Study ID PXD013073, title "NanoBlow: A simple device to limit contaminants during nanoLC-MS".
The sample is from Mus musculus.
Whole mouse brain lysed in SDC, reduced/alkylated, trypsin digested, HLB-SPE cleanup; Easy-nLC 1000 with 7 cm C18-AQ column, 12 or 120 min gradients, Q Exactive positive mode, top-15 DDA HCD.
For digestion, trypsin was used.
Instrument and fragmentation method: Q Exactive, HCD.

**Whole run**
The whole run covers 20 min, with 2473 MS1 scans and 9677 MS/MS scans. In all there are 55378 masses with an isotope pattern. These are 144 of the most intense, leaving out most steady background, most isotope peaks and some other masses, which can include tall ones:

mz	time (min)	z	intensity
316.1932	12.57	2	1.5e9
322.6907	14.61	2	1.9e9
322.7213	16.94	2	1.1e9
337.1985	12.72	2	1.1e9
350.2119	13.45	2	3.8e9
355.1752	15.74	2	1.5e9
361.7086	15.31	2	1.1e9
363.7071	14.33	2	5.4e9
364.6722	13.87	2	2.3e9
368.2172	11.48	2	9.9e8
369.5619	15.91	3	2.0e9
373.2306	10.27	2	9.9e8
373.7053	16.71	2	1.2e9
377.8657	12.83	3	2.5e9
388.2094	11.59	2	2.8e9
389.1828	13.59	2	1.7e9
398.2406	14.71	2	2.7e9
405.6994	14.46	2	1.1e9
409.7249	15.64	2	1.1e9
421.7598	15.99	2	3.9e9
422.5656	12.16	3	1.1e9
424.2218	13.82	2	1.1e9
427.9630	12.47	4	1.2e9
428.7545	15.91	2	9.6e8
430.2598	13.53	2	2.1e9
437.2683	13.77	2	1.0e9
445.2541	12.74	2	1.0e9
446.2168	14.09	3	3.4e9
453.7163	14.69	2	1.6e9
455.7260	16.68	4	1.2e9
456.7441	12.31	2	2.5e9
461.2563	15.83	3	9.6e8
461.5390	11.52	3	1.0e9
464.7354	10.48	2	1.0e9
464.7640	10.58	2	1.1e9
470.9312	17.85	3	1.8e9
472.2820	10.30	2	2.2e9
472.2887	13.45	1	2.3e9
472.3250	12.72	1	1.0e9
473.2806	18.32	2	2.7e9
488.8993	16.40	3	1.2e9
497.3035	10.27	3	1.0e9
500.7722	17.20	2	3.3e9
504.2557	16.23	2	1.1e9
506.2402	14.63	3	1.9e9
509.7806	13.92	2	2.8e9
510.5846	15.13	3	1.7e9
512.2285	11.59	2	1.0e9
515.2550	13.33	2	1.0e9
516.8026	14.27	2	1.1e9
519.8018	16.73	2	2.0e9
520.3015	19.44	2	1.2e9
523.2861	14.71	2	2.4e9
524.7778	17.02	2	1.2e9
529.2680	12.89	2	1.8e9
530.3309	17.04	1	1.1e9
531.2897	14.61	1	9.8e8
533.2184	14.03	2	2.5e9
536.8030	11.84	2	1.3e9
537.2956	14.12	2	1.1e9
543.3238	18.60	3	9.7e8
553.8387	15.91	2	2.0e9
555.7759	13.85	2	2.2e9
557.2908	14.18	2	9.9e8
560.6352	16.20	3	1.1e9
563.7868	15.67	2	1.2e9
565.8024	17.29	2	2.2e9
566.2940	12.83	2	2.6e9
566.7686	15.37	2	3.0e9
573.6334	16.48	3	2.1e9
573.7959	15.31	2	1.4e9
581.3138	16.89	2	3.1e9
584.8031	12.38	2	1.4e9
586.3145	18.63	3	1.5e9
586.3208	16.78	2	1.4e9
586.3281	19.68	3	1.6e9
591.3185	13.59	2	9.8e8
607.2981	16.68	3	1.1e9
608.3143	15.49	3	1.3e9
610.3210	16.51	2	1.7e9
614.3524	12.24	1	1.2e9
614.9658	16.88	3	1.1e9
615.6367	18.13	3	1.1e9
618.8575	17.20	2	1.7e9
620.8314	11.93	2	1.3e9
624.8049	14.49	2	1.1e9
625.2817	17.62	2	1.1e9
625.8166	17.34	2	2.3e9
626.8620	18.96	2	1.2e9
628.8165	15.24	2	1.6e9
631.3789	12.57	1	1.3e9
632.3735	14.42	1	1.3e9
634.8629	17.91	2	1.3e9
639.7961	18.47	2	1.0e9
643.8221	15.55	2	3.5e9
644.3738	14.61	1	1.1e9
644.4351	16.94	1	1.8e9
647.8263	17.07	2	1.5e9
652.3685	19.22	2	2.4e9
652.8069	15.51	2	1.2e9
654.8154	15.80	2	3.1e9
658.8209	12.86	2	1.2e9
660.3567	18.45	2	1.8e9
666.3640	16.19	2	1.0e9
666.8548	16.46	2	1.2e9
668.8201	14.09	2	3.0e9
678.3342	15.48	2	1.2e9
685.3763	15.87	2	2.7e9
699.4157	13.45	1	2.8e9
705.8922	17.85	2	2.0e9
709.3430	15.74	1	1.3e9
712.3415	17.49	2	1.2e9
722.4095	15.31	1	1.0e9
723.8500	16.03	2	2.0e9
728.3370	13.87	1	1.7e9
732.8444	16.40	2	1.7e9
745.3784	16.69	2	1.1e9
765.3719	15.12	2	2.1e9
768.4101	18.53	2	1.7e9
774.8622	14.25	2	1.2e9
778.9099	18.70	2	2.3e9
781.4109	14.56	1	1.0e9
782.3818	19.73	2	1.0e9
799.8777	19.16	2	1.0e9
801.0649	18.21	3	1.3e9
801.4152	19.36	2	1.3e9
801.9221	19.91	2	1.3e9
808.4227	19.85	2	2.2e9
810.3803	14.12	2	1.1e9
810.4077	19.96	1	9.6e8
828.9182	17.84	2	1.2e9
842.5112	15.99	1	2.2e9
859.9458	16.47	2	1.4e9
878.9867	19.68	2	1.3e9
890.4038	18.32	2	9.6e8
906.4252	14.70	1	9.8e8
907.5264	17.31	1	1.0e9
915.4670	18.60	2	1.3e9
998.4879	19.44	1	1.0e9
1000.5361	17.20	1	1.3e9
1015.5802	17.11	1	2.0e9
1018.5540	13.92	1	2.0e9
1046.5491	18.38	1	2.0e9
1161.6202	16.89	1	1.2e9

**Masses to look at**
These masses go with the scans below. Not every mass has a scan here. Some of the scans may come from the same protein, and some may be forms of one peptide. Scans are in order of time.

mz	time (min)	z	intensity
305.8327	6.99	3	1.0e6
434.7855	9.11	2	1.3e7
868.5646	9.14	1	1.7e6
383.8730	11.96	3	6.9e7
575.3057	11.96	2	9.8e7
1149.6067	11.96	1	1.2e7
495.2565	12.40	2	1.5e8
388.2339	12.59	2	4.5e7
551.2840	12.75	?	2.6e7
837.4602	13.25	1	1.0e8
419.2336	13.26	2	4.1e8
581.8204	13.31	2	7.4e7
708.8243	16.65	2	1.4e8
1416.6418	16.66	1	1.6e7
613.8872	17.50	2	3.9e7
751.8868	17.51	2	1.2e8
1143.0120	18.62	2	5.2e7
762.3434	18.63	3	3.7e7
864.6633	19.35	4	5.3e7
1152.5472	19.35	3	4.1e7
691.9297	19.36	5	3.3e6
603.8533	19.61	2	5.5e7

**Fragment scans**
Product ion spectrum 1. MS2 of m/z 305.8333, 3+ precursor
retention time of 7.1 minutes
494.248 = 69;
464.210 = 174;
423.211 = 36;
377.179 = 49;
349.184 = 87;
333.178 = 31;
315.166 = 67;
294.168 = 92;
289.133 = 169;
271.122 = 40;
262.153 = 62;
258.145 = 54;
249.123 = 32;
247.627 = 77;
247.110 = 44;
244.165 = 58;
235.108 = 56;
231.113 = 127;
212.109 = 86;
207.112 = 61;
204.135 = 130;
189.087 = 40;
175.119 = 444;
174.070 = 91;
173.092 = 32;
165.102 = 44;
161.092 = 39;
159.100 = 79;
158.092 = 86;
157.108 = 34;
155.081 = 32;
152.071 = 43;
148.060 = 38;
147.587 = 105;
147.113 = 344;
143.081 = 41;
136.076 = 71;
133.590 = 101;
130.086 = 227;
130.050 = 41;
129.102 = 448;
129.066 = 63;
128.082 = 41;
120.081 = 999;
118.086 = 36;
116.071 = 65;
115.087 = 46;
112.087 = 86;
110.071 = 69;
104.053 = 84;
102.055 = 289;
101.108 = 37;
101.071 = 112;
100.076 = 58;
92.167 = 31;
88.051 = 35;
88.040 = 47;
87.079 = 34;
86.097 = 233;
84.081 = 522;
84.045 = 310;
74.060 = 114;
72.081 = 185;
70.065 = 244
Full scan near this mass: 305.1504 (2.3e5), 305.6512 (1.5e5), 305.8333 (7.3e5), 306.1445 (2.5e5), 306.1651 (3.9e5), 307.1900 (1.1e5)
Interpreted peaks: y(1) 147.113, y(1)++ 74.060, b(2) 294.168, b(2)++ 147.587, b(3) 423.211, b(3)++ 212.109, b(4) 494.248, b(4)++ 247.627, y(1)-H2O 129.102, y(1)-NH3 130.086, y(2)-NH3 258.145, imm(E-H2O) 84.045, imm(K-NH3) 84.081, imm(Q) 101.071, imm(K) 101.108, imm(E) 102.055, imm(H) 110.071, imm(R-NH3) 112.087, imm(F) 120.081
Shortlist:
#1 RHEAFQK, fair, 80%
From: Spectrin beta chain (Sptbn2, Q68FG2), if the peptide is right

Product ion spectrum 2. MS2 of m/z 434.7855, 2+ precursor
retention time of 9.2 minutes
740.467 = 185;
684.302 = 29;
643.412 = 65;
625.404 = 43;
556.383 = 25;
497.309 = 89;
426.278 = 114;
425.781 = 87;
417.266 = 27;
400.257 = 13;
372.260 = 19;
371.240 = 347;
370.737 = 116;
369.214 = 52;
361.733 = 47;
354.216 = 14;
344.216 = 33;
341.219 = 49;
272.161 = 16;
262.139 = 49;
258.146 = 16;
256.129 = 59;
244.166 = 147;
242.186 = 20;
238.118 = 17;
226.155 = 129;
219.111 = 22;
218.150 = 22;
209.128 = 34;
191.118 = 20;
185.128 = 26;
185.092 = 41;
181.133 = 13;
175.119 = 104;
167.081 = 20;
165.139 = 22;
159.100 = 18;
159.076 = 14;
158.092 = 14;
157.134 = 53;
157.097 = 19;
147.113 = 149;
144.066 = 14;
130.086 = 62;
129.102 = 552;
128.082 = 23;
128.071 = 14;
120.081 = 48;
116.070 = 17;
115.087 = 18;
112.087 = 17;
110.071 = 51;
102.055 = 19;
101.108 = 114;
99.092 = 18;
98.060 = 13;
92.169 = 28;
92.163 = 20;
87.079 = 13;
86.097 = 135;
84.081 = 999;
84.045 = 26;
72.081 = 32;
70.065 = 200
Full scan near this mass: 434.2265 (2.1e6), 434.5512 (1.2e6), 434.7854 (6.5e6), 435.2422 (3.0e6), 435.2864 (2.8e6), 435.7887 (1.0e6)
Interpreted peaks: y(1) 147.113, y(2) 244.166, y(3) 372.260, y(5) 556.383, y(6) 643.412, y(7) 740.467, y(7)++ 370.737, b(2) 226.155, b(5) 497.309, b(6) 625.404, b(7)++ 361.733, y(1)-H2O 129.102, y(1)-NH3 130.086, b(2)-NH3 209.128, a(1) 101.108, p-H2O++ 425.781, int PSA-H2O 238.118, int PSA 256.129, int SAL 272.161, int PSAL 369.214, int SALK 400.257, imm(P) 70.065, imm(K-NH3) 84.081, imm(L/I) 86.097
Shortlist:
#1 KPSALKPK, firm, 99%
From: Microtubule-associated protein 1B (Map1b, P14873)

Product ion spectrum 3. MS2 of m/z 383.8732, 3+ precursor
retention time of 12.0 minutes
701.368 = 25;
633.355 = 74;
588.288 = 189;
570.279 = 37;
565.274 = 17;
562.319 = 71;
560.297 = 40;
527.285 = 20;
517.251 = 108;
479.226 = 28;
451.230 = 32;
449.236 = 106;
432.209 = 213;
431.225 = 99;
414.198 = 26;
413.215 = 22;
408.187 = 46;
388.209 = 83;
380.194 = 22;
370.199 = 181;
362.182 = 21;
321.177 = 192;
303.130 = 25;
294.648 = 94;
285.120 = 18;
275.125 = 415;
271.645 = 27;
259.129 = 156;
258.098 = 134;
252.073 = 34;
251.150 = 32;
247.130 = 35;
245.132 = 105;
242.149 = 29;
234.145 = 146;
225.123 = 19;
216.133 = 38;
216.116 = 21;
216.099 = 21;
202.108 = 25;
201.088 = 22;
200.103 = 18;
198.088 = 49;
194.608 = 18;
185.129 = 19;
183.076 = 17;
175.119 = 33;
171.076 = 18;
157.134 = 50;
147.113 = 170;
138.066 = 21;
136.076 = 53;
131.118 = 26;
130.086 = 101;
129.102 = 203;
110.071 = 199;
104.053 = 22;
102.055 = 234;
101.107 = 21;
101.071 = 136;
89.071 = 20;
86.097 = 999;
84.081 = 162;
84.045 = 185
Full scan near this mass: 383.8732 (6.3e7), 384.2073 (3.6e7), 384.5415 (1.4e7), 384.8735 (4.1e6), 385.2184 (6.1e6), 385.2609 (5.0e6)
Interpreted peaks: y(1) 147.113, y(2) 234.145, y(3) 321.177, y(4) 449.236, y(4)++ 225.123, y(5) 562.319, y(6) 633.355, b(2) 275.125, b(2)++ 138.066, b(3) 388.209, b(3)++ 194.608, b(4) 517.251, b(4)++ 259.129, b(5) 588.288, b(5)++ 294.648, b(6) 701.368, y(1)-H2O 129.102, y(1)-NH3 130.086, y(2)-H2O 216.133, y(4)-H2O 431.225, y(4)-NH3 432.209, y(4)-H2O++ 216.116, b(3)-H2O 370.199, b(5)-H2O 570.279, a(2) 247.130, a(5) 560.297, int AL-CO 157.134, int EA-H2O 183.076, int AL 185.129, int QS-H2O 198.088, int EA 201.088, int QS 216.099, int LQ 242.149, int HL 251.150, int QSS-H2O 285.120, int QSS 303.130, int HLE-H2O 362.182, int HLE 380.194, int HLEA 451.230, imm(E-H2O) 84.045, imm(K-NH3) 84.081, imm(L/I) 86.097, imm(Q) 101.071, imm(K) 101.107, imm(E) 102.055, imm(H) 110.071
Shortlist:
#1 HHLEALQSSK, firm, 99%
From: Amphiphysin (Amph, Q7TQF7)

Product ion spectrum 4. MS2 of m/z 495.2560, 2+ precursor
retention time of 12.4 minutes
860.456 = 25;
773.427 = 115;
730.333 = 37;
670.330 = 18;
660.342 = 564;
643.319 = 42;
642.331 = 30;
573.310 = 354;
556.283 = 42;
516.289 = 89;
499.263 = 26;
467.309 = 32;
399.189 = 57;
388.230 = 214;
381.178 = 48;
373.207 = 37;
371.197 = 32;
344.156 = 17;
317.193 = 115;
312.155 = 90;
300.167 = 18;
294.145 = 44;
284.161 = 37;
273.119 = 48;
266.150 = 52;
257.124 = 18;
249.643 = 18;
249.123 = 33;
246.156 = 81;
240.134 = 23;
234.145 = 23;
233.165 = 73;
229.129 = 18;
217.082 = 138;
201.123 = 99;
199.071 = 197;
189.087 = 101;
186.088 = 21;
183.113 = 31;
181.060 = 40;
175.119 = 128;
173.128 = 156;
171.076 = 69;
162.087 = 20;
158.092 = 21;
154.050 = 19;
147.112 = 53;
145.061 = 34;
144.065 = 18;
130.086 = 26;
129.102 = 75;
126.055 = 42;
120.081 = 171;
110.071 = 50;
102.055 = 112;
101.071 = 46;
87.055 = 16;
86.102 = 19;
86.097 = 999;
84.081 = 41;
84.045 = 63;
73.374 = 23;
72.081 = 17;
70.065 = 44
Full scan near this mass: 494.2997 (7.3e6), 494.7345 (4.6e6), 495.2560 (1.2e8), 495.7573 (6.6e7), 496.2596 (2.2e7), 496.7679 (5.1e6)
Interpreted peaks: y(1) 175.119, y(2) 246.156, y(3) 317.193, y(4) 388.230, y(5) 516.289, y(6) 573.310, y(7) 660.342, y(8) 773.427, y(9) 860.456, b(2) 217.082, y(1)-NH3 158.092, y(2)-NH3 229.129, y(3)-NH3 300.167, y(5)-NH3 499.263, y(6)-NH3 556.283, y(7)-H2O 642.331, y(7)-NH3 643.319, b(2)-H2O 199.071, b(3)-H2O 312.155, b(4)-H2O 399.189, a(1) 102.055, a(2) 189.087, int SG 145.061, int SL-CO 173.128, int SL-H2O 183.113, int GQ 186.088, int SL 201.123, int GQA 257.124, int SGQ 273.119, int SGQA 344.156, imm(E-H2O) 84.045, imm(L/I) 86.097, imm(Q) 101.071
Shortlist:
#1 ESLSGQAAAR, firm, 99%
From: Cytochrome b-c1 complex subunit Rieske, mitochondrial (Uqcrfs1, Q9CR68)

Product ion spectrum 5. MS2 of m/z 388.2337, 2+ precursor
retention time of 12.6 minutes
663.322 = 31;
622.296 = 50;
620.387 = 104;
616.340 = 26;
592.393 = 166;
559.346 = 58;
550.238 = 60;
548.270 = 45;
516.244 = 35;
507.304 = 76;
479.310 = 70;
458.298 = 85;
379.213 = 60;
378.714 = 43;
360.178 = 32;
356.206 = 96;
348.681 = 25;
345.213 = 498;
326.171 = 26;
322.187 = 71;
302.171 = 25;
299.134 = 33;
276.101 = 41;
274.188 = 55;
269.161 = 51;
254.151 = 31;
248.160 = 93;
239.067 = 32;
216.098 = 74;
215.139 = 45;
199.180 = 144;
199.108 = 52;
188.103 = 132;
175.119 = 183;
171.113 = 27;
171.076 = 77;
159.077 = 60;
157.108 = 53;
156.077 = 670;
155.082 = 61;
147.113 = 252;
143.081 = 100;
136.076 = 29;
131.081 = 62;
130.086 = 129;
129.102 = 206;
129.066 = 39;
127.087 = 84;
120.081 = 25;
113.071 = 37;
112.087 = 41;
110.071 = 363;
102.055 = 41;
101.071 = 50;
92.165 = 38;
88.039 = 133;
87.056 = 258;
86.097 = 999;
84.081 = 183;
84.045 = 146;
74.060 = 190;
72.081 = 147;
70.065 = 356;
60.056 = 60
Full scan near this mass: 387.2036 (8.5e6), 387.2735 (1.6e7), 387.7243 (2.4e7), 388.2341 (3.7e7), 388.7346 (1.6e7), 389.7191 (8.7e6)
Interpreted peaks: nothing assigned
Shortlist: no confident match

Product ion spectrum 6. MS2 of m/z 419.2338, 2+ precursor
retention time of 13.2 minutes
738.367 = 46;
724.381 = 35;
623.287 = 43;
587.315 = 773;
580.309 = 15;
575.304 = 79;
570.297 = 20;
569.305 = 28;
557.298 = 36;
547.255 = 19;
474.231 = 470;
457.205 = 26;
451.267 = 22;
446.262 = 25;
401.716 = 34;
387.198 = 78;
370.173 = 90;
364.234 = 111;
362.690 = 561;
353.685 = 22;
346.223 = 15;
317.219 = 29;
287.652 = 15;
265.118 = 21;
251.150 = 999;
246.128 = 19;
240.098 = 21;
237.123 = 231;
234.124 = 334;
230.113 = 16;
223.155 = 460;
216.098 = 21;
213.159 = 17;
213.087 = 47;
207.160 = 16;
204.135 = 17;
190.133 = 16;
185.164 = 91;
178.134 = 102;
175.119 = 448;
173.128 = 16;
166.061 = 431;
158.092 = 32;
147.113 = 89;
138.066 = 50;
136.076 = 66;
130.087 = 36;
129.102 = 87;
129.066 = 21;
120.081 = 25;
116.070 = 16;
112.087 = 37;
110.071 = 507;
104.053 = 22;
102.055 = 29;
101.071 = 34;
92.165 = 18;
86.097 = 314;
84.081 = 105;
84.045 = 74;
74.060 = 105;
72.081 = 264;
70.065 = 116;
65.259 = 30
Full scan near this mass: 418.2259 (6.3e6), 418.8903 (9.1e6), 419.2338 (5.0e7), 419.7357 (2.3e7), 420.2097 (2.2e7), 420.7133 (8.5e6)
Interpreted peaks: y(1) 175.119, y(3) 387.198, y(4) 474.231, y(5) 587.315, y(6)++ 362.690, b(2) 251.150, b(3) 364.234, b(4) 451.267, y(1)-NH3 158.092, y(3)-NH3 370.173, y(4)-NH3 457.205, y(5)-H2O 569.305, y(6)-H2O++ 353.685, b(3)-H2O 346.223, a(2) 223.155, int PD 213.087, imm(P) 70.065, imm(L/I) 86.097, imm(H) 110.071, imm(R-NH3) 112.087
Shortlist:
#1 LHISPDR, firm, 99%
From: Macrophage migration inhibitory factor (Mif, P34884)

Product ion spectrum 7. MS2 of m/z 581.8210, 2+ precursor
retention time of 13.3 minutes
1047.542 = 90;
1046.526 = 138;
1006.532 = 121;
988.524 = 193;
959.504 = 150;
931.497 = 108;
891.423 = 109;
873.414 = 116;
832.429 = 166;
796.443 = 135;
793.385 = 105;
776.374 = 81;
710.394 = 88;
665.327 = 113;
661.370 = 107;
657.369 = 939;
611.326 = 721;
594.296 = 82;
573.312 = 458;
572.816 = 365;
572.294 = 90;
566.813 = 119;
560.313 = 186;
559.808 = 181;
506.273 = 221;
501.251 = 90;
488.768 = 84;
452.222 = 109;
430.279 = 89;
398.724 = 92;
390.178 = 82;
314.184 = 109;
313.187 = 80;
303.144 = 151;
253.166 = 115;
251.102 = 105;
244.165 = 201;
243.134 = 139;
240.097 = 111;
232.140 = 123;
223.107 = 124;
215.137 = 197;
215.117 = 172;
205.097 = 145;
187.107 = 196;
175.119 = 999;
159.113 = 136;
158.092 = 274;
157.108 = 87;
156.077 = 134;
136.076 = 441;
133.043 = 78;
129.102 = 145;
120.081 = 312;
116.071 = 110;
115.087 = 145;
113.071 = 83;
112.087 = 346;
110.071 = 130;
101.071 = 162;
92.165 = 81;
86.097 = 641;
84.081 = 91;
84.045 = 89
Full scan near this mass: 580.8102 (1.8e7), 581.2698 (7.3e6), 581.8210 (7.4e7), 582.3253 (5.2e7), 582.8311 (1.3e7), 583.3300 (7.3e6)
Interpreted peaks: y(1) 175.119, y(2) 232.140, y(5) 560.313, y(6) 657.369, y(8)++ 488.768, b(2) 187.107, b(4) 506.273, b(7) 832.429, b(8) 931.497, b(9) 988.524, y(1)-H2O 157.108, y(1)-NH3 158.092, y(2)-NH3 215.117, y(3)-NH3 314.184, y(7)-NH3 796.443, y(7)-NH3++ 398.724, y(8)-NH3 959.504, y(9)-NH3 1046.526, a(2) 159.113, p-H2O++ 572.816, p-NH3++ 573.312, int SY-CO 223.107, int SY 251.102, imm(Q-NH3) 84.045, imm(Q) 101.071, imm(R-NH3) 112.087, imm(Y) 136.076
Shortlist:
#1 VSYRPTQVGR, firm, 99%
From: Tenascin-R (Tnr, Q8BYI9)

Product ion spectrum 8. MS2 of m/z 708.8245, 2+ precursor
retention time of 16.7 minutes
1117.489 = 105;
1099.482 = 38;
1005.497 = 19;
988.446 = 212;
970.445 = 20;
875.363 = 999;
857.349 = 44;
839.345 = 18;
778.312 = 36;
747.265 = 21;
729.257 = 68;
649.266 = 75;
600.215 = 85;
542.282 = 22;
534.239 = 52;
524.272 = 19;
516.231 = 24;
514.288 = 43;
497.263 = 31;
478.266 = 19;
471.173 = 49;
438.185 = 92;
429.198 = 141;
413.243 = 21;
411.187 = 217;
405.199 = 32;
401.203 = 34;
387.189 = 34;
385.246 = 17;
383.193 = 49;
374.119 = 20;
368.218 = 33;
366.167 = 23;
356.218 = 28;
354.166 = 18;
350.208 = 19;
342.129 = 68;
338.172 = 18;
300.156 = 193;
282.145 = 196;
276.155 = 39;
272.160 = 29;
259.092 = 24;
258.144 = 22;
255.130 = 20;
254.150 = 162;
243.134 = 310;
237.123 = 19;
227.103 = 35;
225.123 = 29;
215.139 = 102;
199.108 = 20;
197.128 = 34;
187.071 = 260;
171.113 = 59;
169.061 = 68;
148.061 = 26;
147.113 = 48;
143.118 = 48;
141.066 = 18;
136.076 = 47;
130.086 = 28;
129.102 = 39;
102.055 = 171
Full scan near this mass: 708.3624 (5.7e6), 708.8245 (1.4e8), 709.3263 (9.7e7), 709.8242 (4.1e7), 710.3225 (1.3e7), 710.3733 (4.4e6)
Interpreted peaks: y(1) 147.113, y(2) 276.155, y(3) 405.199, y(4) 534.239, y(5) 649.266, y(6) 778.312, y(7) 875.363, y(7)++ 438.185, y(8) 988.446, y(9) 1117.489, b(2) 187.071, b(3) 300.156, b(4) 429.198, b(5) 542.282, y(1)-H2O 129.102, y(1)-NH3 130.086, y(2)-H2O 258.144, y(3)-H2O 387.189, y(4)-H2O 516.231, y(7)-H2O 857.349, y(8)-H2O 970.445, y(9)-H2O 1099.482, b(2)-H2O 169.061, b(3)-H2O 282.145, b(4)-H2O 411.187, b(5)-H2O 524.272, a(1) 102.055, a(3) 272.160, a(4) 401.203, a(5) 514.288, int GL-CO 143.118, int GL 171.113, int PE-CO 199.108, int LE-CO 215.139, int LE-H2O 225.123, int PE 227.103, int LE 243.134, int EE 259.092, int PED 342.129, int LEL 356.218, int EDE 374.119, int GLEL 413.243, int PEDE 471.173, int PEDEE 600.215, int PEDEEE 729.257
Shortlist:
#1 EGLELPEDEEEK, firm, 99%
From: Heat shock protein HSP 90-alpha (Hsp90aa1, P07901) (or a close relative)

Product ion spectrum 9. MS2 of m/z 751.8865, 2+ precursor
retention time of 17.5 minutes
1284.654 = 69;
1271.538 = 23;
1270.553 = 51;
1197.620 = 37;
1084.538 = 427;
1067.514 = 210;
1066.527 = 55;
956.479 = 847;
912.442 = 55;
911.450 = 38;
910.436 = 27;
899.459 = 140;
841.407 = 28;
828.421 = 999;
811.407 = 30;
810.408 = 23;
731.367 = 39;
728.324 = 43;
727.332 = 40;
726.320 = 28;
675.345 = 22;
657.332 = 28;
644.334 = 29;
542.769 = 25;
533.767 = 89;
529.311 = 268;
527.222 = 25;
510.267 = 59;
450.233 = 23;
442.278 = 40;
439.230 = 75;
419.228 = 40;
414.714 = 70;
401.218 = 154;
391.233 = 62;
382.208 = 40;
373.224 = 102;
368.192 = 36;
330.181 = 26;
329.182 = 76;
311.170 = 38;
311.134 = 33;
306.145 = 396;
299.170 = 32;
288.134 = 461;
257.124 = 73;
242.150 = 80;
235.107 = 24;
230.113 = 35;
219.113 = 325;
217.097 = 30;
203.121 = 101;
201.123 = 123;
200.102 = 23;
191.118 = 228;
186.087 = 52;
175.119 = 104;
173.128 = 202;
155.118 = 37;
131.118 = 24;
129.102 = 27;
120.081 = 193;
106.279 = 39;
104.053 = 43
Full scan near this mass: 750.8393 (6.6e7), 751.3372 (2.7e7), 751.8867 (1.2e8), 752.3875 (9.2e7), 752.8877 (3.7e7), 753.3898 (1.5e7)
Interpreted peaks: y(1) 175.119, y(4) 442.278, y(5) 529.311, y(6) 644.334, y(7) 731.367, y(8) 828.421, y(8)++ 414.714, y(9) 899.459, y(9)++ 450.233, y(10) 956.479, y(11) 1084.538, y(11)++ 542.769, y(12) 1197.620, y(13) 1284.654, b(2) 219.113, b(3) 306.145, b(4) 419.228, b(7) 675.345, y(8)-H2O 810.408, y(11)-H2O 1066.527, y(11)-NH3 1067.514, y(11)-H2O++ 533.767, b(3)-H2O 288.134, b(4)-H2O 401.218, b(7)-H2O 657.332, a(2) 191.118, a(4) 391.233, int SI-CO 173.128, int QG 186.087, int SI 201.123, int FS-H2O 217.097, int FS 235.107, int IQ 242.150, int QGA 257.124, int IQG 299.170, int SIQ-H2O 311.170, int SIQ 329.182, imm(F) 120.081
Shortlist:
#1 AFSIQGAPSDSGPLR, firm, 99%
From: Amphiphysin (Amph, Q7TQF7)

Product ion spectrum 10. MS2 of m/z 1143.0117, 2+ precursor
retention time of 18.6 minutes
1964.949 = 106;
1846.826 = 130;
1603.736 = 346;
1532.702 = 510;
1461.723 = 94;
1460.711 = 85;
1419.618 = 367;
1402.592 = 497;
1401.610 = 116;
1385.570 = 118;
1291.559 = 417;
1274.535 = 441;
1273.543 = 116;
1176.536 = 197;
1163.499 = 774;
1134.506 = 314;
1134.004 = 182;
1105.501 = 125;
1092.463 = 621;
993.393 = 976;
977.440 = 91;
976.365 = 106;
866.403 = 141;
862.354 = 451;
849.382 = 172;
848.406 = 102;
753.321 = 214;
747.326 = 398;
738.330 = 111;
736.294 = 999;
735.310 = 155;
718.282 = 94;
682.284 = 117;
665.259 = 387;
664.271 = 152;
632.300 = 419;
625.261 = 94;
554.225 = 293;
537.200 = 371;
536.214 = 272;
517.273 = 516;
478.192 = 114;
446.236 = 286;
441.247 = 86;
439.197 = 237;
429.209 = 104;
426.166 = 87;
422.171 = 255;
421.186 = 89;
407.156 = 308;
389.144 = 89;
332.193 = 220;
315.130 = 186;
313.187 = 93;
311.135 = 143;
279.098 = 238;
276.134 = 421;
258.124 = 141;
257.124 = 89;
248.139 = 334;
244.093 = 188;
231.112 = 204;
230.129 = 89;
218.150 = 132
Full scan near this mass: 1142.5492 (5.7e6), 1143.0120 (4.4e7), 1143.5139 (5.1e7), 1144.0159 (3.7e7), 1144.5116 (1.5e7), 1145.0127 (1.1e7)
Interpreted peaks: y(2) 218.150, y(3) 332.193, y(4) 446.236, y(5) 517.273, y(6) 632.300, y(7) 747.326, y(8) 862.354, y(9) 993.393, y(10) 1092.463, y(11) 1163.499, y(12) 1291.559, y(13) 1419.618, y(14) 1532.702, y(15) 1603.736, y(17) 1846.826, b(2) 276.134, b(3) 439.197, b(4) 554.225, b(5) 682.284, b(6) 753.321, b(7) 866.403, y(4)-NH3 429.209, y(9)-NH3 976.365, y(12)-H2O 1273.543, y(12)-NH3 1274.535, y(13)-H2O 1401.610, y(13)-NH3 1402.592, b(2)-H2O 258.124, b(3)-H2O 421.186, b(3)-NH3 422.171, b(4)-H2O 536.214, b(4)-NH3 537.200, b(5)-H2O 664.271, b(5)-NH3 665.259, b(6)-H2O 735.310, b(6)-NH3 736.294, b(7)-NH3 849.382, b(8)-NH3 977.440, b(9)-NH3 1105.501, b(10)-NH3 1176.536, a(2) 248.139, p-H2O++ 1134.004, p-NH3++ 1134.506, int DQ 244.093, int QQ 257.124, int YD 279.098, int QAL 313.187, int DQA 315.130, int YDQ 407.156, int FYD 426.166, int QALQ 441.247, int YDQA 478.192
Shortlist:
#1 QFYDQALQQAVMDDDANNAK, firm, 99%
From: CD81 antigen (Cd81, P35762)

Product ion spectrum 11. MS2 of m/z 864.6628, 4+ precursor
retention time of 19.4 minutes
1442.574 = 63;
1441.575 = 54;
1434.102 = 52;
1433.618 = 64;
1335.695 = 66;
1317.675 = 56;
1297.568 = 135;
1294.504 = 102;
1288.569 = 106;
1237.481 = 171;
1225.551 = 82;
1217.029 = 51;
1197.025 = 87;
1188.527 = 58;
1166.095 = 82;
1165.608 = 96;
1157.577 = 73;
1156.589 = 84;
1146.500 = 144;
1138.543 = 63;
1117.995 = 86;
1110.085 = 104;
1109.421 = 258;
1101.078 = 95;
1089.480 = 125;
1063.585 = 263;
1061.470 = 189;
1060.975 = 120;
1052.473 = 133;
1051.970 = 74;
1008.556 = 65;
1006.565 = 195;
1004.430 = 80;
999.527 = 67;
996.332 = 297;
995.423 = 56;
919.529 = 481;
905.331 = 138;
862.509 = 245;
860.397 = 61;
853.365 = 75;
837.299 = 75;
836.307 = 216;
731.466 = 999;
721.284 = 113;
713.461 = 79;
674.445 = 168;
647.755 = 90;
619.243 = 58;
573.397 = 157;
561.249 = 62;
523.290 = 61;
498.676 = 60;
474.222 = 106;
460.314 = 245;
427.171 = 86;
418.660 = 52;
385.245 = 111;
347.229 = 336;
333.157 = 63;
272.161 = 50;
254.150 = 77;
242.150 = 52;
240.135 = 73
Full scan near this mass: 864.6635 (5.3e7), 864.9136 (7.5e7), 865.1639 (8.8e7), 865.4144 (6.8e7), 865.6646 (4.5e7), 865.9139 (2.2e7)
Interpreted peaks: y(3) 347.229, y(4) 460.314, y(5) 573.397, y(6) 674.445, y(7) 731.466, y(8) 862.509, y(9) 919.529, y(10) 1006.565, y(11) 1063.585, y(15) 1335.695, y(23)++ 1110.085, b(4) 474.222, b(5) 561.249, b(6) 721.284, b(7) 836.307, b(7)++ 418.660, b(8) 996.332, b(8)++ 498.676, b(9) 1109.421, b(10) 1237.481, b(10)++ 619.243, b(11) 1294.504, b(11)++ 647.755, b(12) 1441.575, b(17)++ 1004.430, b(18)++ 1060.975, b(19)++ 1089.480, b(20)++ 1117.995, b(21)++ 1146.500, b(22)++ 1197.025, b(23)++ 1225.551, b(25)++ 1297.568, y(7)-H2O 713.461, y(11)-H2O++ 523.290, y(15)-H2O 1317.675, y(21)-NH3++ 999.527, y(23)-H2O++ 1101.078, y(24)-NH3++ 1165.608, b(2)-H2O 240.135, b(17)-H2O++ 995.423, b(18)-H2O++ 1051.970, b(18)-NH3++ 1052.473, b(22)-NH3++ 1188.527, b(23)-NH3++ 1217.029, b(25)-H2O++ 1288.569, b(28)-NH3++ 1433.618, p-NH3++++ 860.397, int LQ 242.150, int GTL-H2O 254.150, int GTL 272.161, int QGF 333.157, int GTLL 385.245, b(18)++ M+1 1061.470, b(12) M+1 1442.574
Shortlist:
#1 KESESC[Carbamidomethyl]DC[Carbamidomethyl]LQGFQLTHSLGGGTGSGMGTLLISK, firm, 99%
From: Tubulin beta-2A chain (Tubb2a, Q7TMM9) (or a close relative)

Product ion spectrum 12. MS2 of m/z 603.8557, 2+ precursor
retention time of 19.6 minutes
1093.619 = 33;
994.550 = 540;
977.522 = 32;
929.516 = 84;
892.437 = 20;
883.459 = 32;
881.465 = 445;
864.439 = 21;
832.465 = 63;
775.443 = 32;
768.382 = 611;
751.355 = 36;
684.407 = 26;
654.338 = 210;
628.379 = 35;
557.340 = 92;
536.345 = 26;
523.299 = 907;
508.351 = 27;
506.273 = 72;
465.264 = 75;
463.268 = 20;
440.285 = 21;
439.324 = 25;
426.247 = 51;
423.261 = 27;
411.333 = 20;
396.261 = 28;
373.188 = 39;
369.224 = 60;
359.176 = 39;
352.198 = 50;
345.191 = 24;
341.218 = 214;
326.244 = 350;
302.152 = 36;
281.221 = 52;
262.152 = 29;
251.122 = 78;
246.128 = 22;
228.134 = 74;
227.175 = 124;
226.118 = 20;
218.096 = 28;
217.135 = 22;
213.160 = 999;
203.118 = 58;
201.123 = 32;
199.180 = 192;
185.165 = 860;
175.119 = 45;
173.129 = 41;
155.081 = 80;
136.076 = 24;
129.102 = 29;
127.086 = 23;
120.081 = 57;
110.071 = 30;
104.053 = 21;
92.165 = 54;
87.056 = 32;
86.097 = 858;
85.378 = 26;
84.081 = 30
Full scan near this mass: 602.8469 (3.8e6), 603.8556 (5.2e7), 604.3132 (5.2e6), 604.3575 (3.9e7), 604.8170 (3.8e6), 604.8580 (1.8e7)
Interpreted peaks: y(1) 175.119, y(3) 369.224, y(4) 426.247, y(5) 523.299, y(5)++ 262.152, y(6) 654.338, y(7) 768.382, y(8) 881.465, y(9) 994.550, y(10) 1093.619, b(2) 213.160, b(3) 326.244, b(4) 439.324, b(6) 684.407, y(3)-NH3 352.198, y(5)-NH3 506.273, y(7)-NH3 751.355, y(8)-NH3 864.439, y(9)-NH3 977.522, b(5)-NH3 536.345, a(2) 185.165, a(4) 411.333, int PG-CO 127.086, int PG 155.081, int LL-CO 199.180, int LL 227.175, int LN 228.134, int LLN 341.218, int LNM 359.176, int VLLN 440.285, imm(L/I) 86.097, imm(N) 87.056, imm(M) 104.053
Shortlist:
#1 LVLLNMPGPPR, firm, 99%
From: Solute carrier family 12 member 5 (Slc12a5, Q91V14) (or a close relative)

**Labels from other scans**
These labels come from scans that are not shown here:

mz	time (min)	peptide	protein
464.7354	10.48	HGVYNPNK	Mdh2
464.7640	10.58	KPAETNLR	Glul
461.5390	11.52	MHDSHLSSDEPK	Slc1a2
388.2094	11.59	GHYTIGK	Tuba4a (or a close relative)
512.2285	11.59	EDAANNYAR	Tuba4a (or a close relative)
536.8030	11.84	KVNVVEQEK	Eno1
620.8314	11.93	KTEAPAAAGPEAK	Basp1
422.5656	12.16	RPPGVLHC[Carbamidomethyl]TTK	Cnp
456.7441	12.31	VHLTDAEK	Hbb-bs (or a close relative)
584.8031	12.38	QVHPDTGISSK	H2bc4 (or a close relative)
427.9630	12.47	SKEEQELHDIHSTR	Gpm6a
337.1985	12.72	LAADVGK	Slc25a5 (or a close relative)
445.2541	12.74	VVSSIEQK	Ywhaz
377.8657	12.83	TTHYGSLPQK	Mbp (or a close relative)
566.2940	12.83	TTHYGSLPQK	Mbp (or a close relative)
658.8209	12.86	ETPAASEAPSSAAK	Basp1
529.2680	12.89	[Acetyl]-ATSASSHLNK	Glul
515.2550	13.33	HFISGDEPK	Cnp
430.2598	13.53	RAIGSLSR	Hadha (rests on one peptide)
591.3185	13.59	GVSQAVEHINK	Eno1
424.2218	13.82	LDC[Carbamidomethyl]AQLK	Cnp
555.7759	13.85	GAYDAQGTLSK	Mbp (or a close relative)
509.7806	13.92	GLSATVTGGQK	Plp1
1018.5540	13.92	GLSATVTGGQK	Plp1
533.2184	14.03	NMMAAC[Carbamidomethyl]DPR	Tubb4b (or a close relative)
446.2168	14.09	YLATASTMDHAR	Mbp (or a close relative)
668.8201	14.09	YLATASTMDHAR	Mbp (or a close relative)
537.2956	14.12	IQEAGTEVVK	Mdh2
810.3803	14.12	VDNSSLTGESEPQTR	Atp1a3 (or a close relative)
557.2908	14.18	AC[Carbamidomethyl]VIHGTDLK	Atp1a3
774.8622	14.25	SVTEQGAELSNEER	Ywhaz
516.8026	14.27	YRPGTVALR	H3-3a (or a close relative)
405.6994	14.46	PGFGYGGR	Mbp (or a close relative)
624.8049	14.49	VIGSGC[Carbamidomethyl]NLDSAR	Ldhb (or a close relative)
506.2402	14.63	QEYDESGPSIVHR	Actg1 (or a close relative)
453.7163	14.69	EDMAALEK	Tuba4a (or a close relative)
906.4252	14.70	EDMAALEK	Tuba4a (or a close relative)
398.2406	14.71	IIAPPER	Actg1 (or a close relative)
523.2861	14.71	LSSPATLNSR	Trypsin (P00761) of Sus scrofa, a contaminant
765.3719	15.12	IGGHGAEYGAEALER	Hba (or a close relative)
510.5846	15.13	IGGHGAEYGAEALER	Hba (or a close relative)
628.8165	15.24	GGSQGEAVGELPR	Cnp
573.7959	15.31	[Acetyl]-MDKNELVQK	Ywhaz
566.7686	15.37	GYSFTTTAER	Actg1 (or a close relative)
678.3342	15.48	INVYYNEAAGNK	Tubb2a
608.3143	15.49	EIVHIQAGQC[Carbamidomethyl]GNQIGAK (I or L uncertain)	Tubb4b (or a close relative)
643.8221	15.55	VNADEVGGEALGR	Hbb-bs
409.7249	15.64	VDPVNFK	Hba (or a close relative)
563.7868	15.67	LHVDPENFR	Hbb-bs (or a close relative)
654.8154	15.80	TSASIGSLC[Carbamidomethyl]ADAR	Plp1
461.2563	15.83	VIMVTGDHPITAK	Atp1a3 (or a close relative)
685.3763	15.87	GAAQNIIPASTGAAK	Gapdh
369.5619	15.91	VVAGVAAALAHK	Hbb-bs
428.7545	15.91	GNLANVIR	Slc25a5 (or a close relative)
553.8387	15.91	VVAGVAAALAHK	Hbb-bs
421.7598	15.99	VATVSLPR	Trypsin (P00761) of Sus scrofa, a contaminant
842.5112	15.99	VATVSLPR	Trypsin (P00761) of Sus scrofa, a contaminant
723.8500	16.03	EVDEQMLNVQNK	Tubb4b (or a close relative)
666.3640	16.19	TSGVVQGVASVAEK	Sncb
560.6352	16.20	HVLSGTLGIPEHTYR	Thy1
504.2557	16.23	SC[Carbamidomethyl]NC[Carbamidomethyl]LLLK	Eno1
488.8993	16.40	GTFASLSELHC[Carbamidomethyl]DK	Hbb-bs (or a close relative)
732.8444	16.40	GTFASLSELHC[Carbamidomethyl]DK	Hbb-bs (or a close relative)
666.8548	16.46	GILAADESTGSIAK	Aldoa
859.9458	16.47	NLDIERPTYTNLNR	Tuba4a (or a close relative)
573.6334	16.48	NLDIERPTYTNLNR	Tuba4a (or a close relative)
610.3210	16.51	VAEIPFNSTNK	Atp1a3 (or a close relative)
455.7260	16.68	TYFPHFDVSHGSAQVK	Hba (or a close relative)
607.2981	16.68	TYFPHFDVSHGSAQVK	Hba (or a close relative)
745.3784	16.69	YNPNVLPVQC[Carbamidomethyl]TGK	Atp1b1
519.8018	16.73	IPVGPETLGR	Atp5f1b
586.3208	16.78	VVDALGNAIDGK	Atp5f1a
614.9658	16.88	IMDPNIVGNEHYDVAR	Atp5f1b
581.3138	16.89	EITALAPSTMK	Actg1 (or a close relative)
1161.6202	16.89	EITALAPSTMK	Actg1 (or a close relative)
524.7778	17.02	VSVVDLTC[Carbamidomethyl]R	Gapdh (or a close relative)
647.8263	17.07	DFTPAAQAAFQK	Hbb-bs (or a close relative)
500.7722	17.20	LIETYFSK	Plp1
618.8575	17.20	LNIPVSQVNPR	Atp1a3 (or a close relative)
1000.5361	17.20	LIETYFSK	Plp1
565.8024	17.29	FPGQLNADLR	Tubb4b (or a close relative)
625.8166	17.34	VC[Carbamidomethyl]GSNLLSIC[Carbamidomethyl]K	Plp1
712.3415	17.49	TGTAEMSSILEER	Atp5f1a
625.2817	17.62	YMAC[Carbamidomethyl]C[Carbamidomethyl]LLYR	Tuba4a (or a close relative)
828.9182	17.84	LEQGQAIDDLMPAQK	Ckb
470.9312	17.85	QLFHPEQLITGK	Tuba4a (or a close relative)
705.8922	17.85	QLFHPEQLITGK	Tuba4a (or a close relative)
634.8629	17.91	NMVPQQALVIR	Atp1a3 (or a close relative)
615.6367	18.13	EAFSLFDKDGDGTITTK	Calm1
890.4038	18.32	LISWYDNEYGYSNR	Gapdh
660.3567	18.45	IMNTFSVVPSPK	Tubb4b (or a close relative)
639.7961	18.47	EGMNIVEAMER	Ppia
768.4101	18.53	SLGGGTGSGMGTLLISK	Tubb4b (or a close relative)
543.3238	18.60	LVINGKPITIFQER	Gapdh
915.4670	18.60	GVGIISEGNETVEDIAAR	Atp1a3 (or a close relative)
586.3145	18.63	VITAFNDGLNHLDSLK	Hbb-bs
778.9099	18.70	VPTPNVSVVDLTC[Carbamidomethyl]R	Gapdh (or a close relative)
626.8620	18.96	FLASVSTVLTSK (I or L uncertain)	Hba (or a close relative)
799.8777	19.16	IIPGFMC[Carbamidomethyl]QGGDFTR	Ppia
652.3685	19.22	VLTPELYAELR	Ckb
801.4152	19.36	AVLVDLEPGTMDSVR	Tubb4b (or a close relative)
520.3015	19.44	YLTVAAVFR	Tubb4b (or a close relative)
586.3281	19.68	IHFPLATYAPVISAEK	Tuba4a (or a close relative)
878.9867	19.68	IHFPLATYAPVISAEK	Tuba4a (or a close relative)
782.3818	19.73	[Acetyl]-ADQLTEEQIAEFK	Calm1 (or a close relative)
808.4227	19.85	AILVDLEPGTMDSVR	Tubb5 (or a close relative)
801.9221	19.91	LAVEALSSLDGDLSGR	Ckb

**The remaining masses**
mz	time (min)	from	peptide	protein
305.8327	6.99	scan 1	RHEAFQK (uncertain)	Sptbn2, if the peptide is right
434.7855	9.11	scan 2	KPSALKPK	Map1b
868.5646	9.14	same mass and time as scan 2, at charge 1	KPSALKPK	Map1b
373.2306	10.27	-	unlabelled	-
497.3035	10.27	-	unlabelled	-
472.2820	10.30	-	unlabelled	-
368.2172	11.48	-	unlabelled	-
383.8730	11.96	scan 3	HHLEALQSSK	Amph
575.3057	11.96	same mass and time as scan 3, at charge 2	HHLEALQSSK	Amph
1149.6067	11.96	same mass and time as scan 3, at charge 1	HHLEALQSSK	Amph
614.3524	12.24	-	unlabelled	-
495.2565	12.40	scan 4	ESLSGQAAAR	Uqcrfs1
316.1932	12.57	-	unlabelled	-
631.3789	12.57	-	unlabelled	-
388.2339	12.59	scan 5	unlabelled	-
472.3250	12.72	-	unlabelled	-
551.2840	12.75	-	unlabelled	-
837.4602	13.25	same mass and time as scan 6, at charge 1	LHISPDR	Mif
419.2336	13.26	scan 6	LHISPDR	Mif
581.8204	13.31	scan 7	VSYRPTQVGR	Tnr
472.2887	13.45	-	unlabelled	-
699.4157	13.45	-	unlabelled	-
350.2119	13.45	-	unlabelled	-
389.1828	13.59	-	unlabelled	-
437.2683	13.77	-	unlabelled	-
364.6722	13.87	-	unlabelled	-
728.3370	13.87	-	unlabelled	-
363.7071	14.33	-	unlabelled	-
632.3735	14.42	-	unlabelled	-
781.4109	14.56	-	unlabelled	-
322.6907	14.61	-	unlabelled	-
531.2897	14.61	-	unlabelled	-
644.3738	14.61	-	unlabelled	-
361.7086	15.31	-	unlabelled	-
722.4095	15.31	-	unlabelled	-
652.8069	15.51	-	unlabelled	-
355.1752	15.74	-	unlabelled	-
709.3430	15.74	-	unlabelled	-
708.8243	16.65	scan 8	EGLELPEDEEEK	Hsp90aa1 (or a close relative)
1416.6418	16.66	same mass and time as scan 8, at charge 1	EGLELPEDEEEK	Hsp90aa1 (or a close relative)
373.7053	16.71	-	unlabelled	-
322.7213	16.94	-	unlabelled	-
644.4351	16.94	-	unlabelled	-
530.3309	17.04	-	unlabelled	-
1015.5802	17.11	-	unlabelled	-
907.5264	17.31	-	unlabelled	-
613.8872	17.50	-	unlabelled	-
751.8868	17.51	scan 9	AFSIQGAPSDSGPLR	Amph
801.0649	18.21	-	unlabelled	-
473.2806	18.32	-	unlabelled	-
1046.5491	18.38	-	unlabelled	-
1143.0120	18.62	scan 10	QFYDQALQQAVMDDDANNAK	Cd81
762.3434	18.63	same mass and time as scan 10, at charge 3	QFYDQALQQAVMDDDANNAK	Cd81
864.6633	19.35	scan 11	KESESC[Carbamidomethyl]DC[Carbamidomethyl]LQGFQLTHSLGGGTGSGMGTLLISK	Tubb2a (or a close relative)
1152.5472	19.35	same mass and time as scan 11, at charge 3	KESESC[Carbamidomethyl]DC[Carbamidomethyl]LQGFQLTHSLGGGTGSGMGTLLISK	Tubb2a (or a close relative)
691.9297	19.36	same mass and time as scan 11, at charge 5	KESESC[Carbamidomethyl]DC[Carbamidomethyl]LQGFQLTHSLGGGTGSGMGTLLISK	Tubb2a (or a close relative)
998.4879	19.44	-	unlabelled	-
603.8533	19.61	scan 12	LVLLNMPGPPR	Slc12a5 (or a close relative)
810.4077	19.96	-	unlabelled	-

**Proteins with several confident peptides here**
- Scans 3 and 9: 2 peptides of Amphiphysin (Amph, Q7TQF7). These scans cover residues 150-159 and 242-256 of its 686 residues.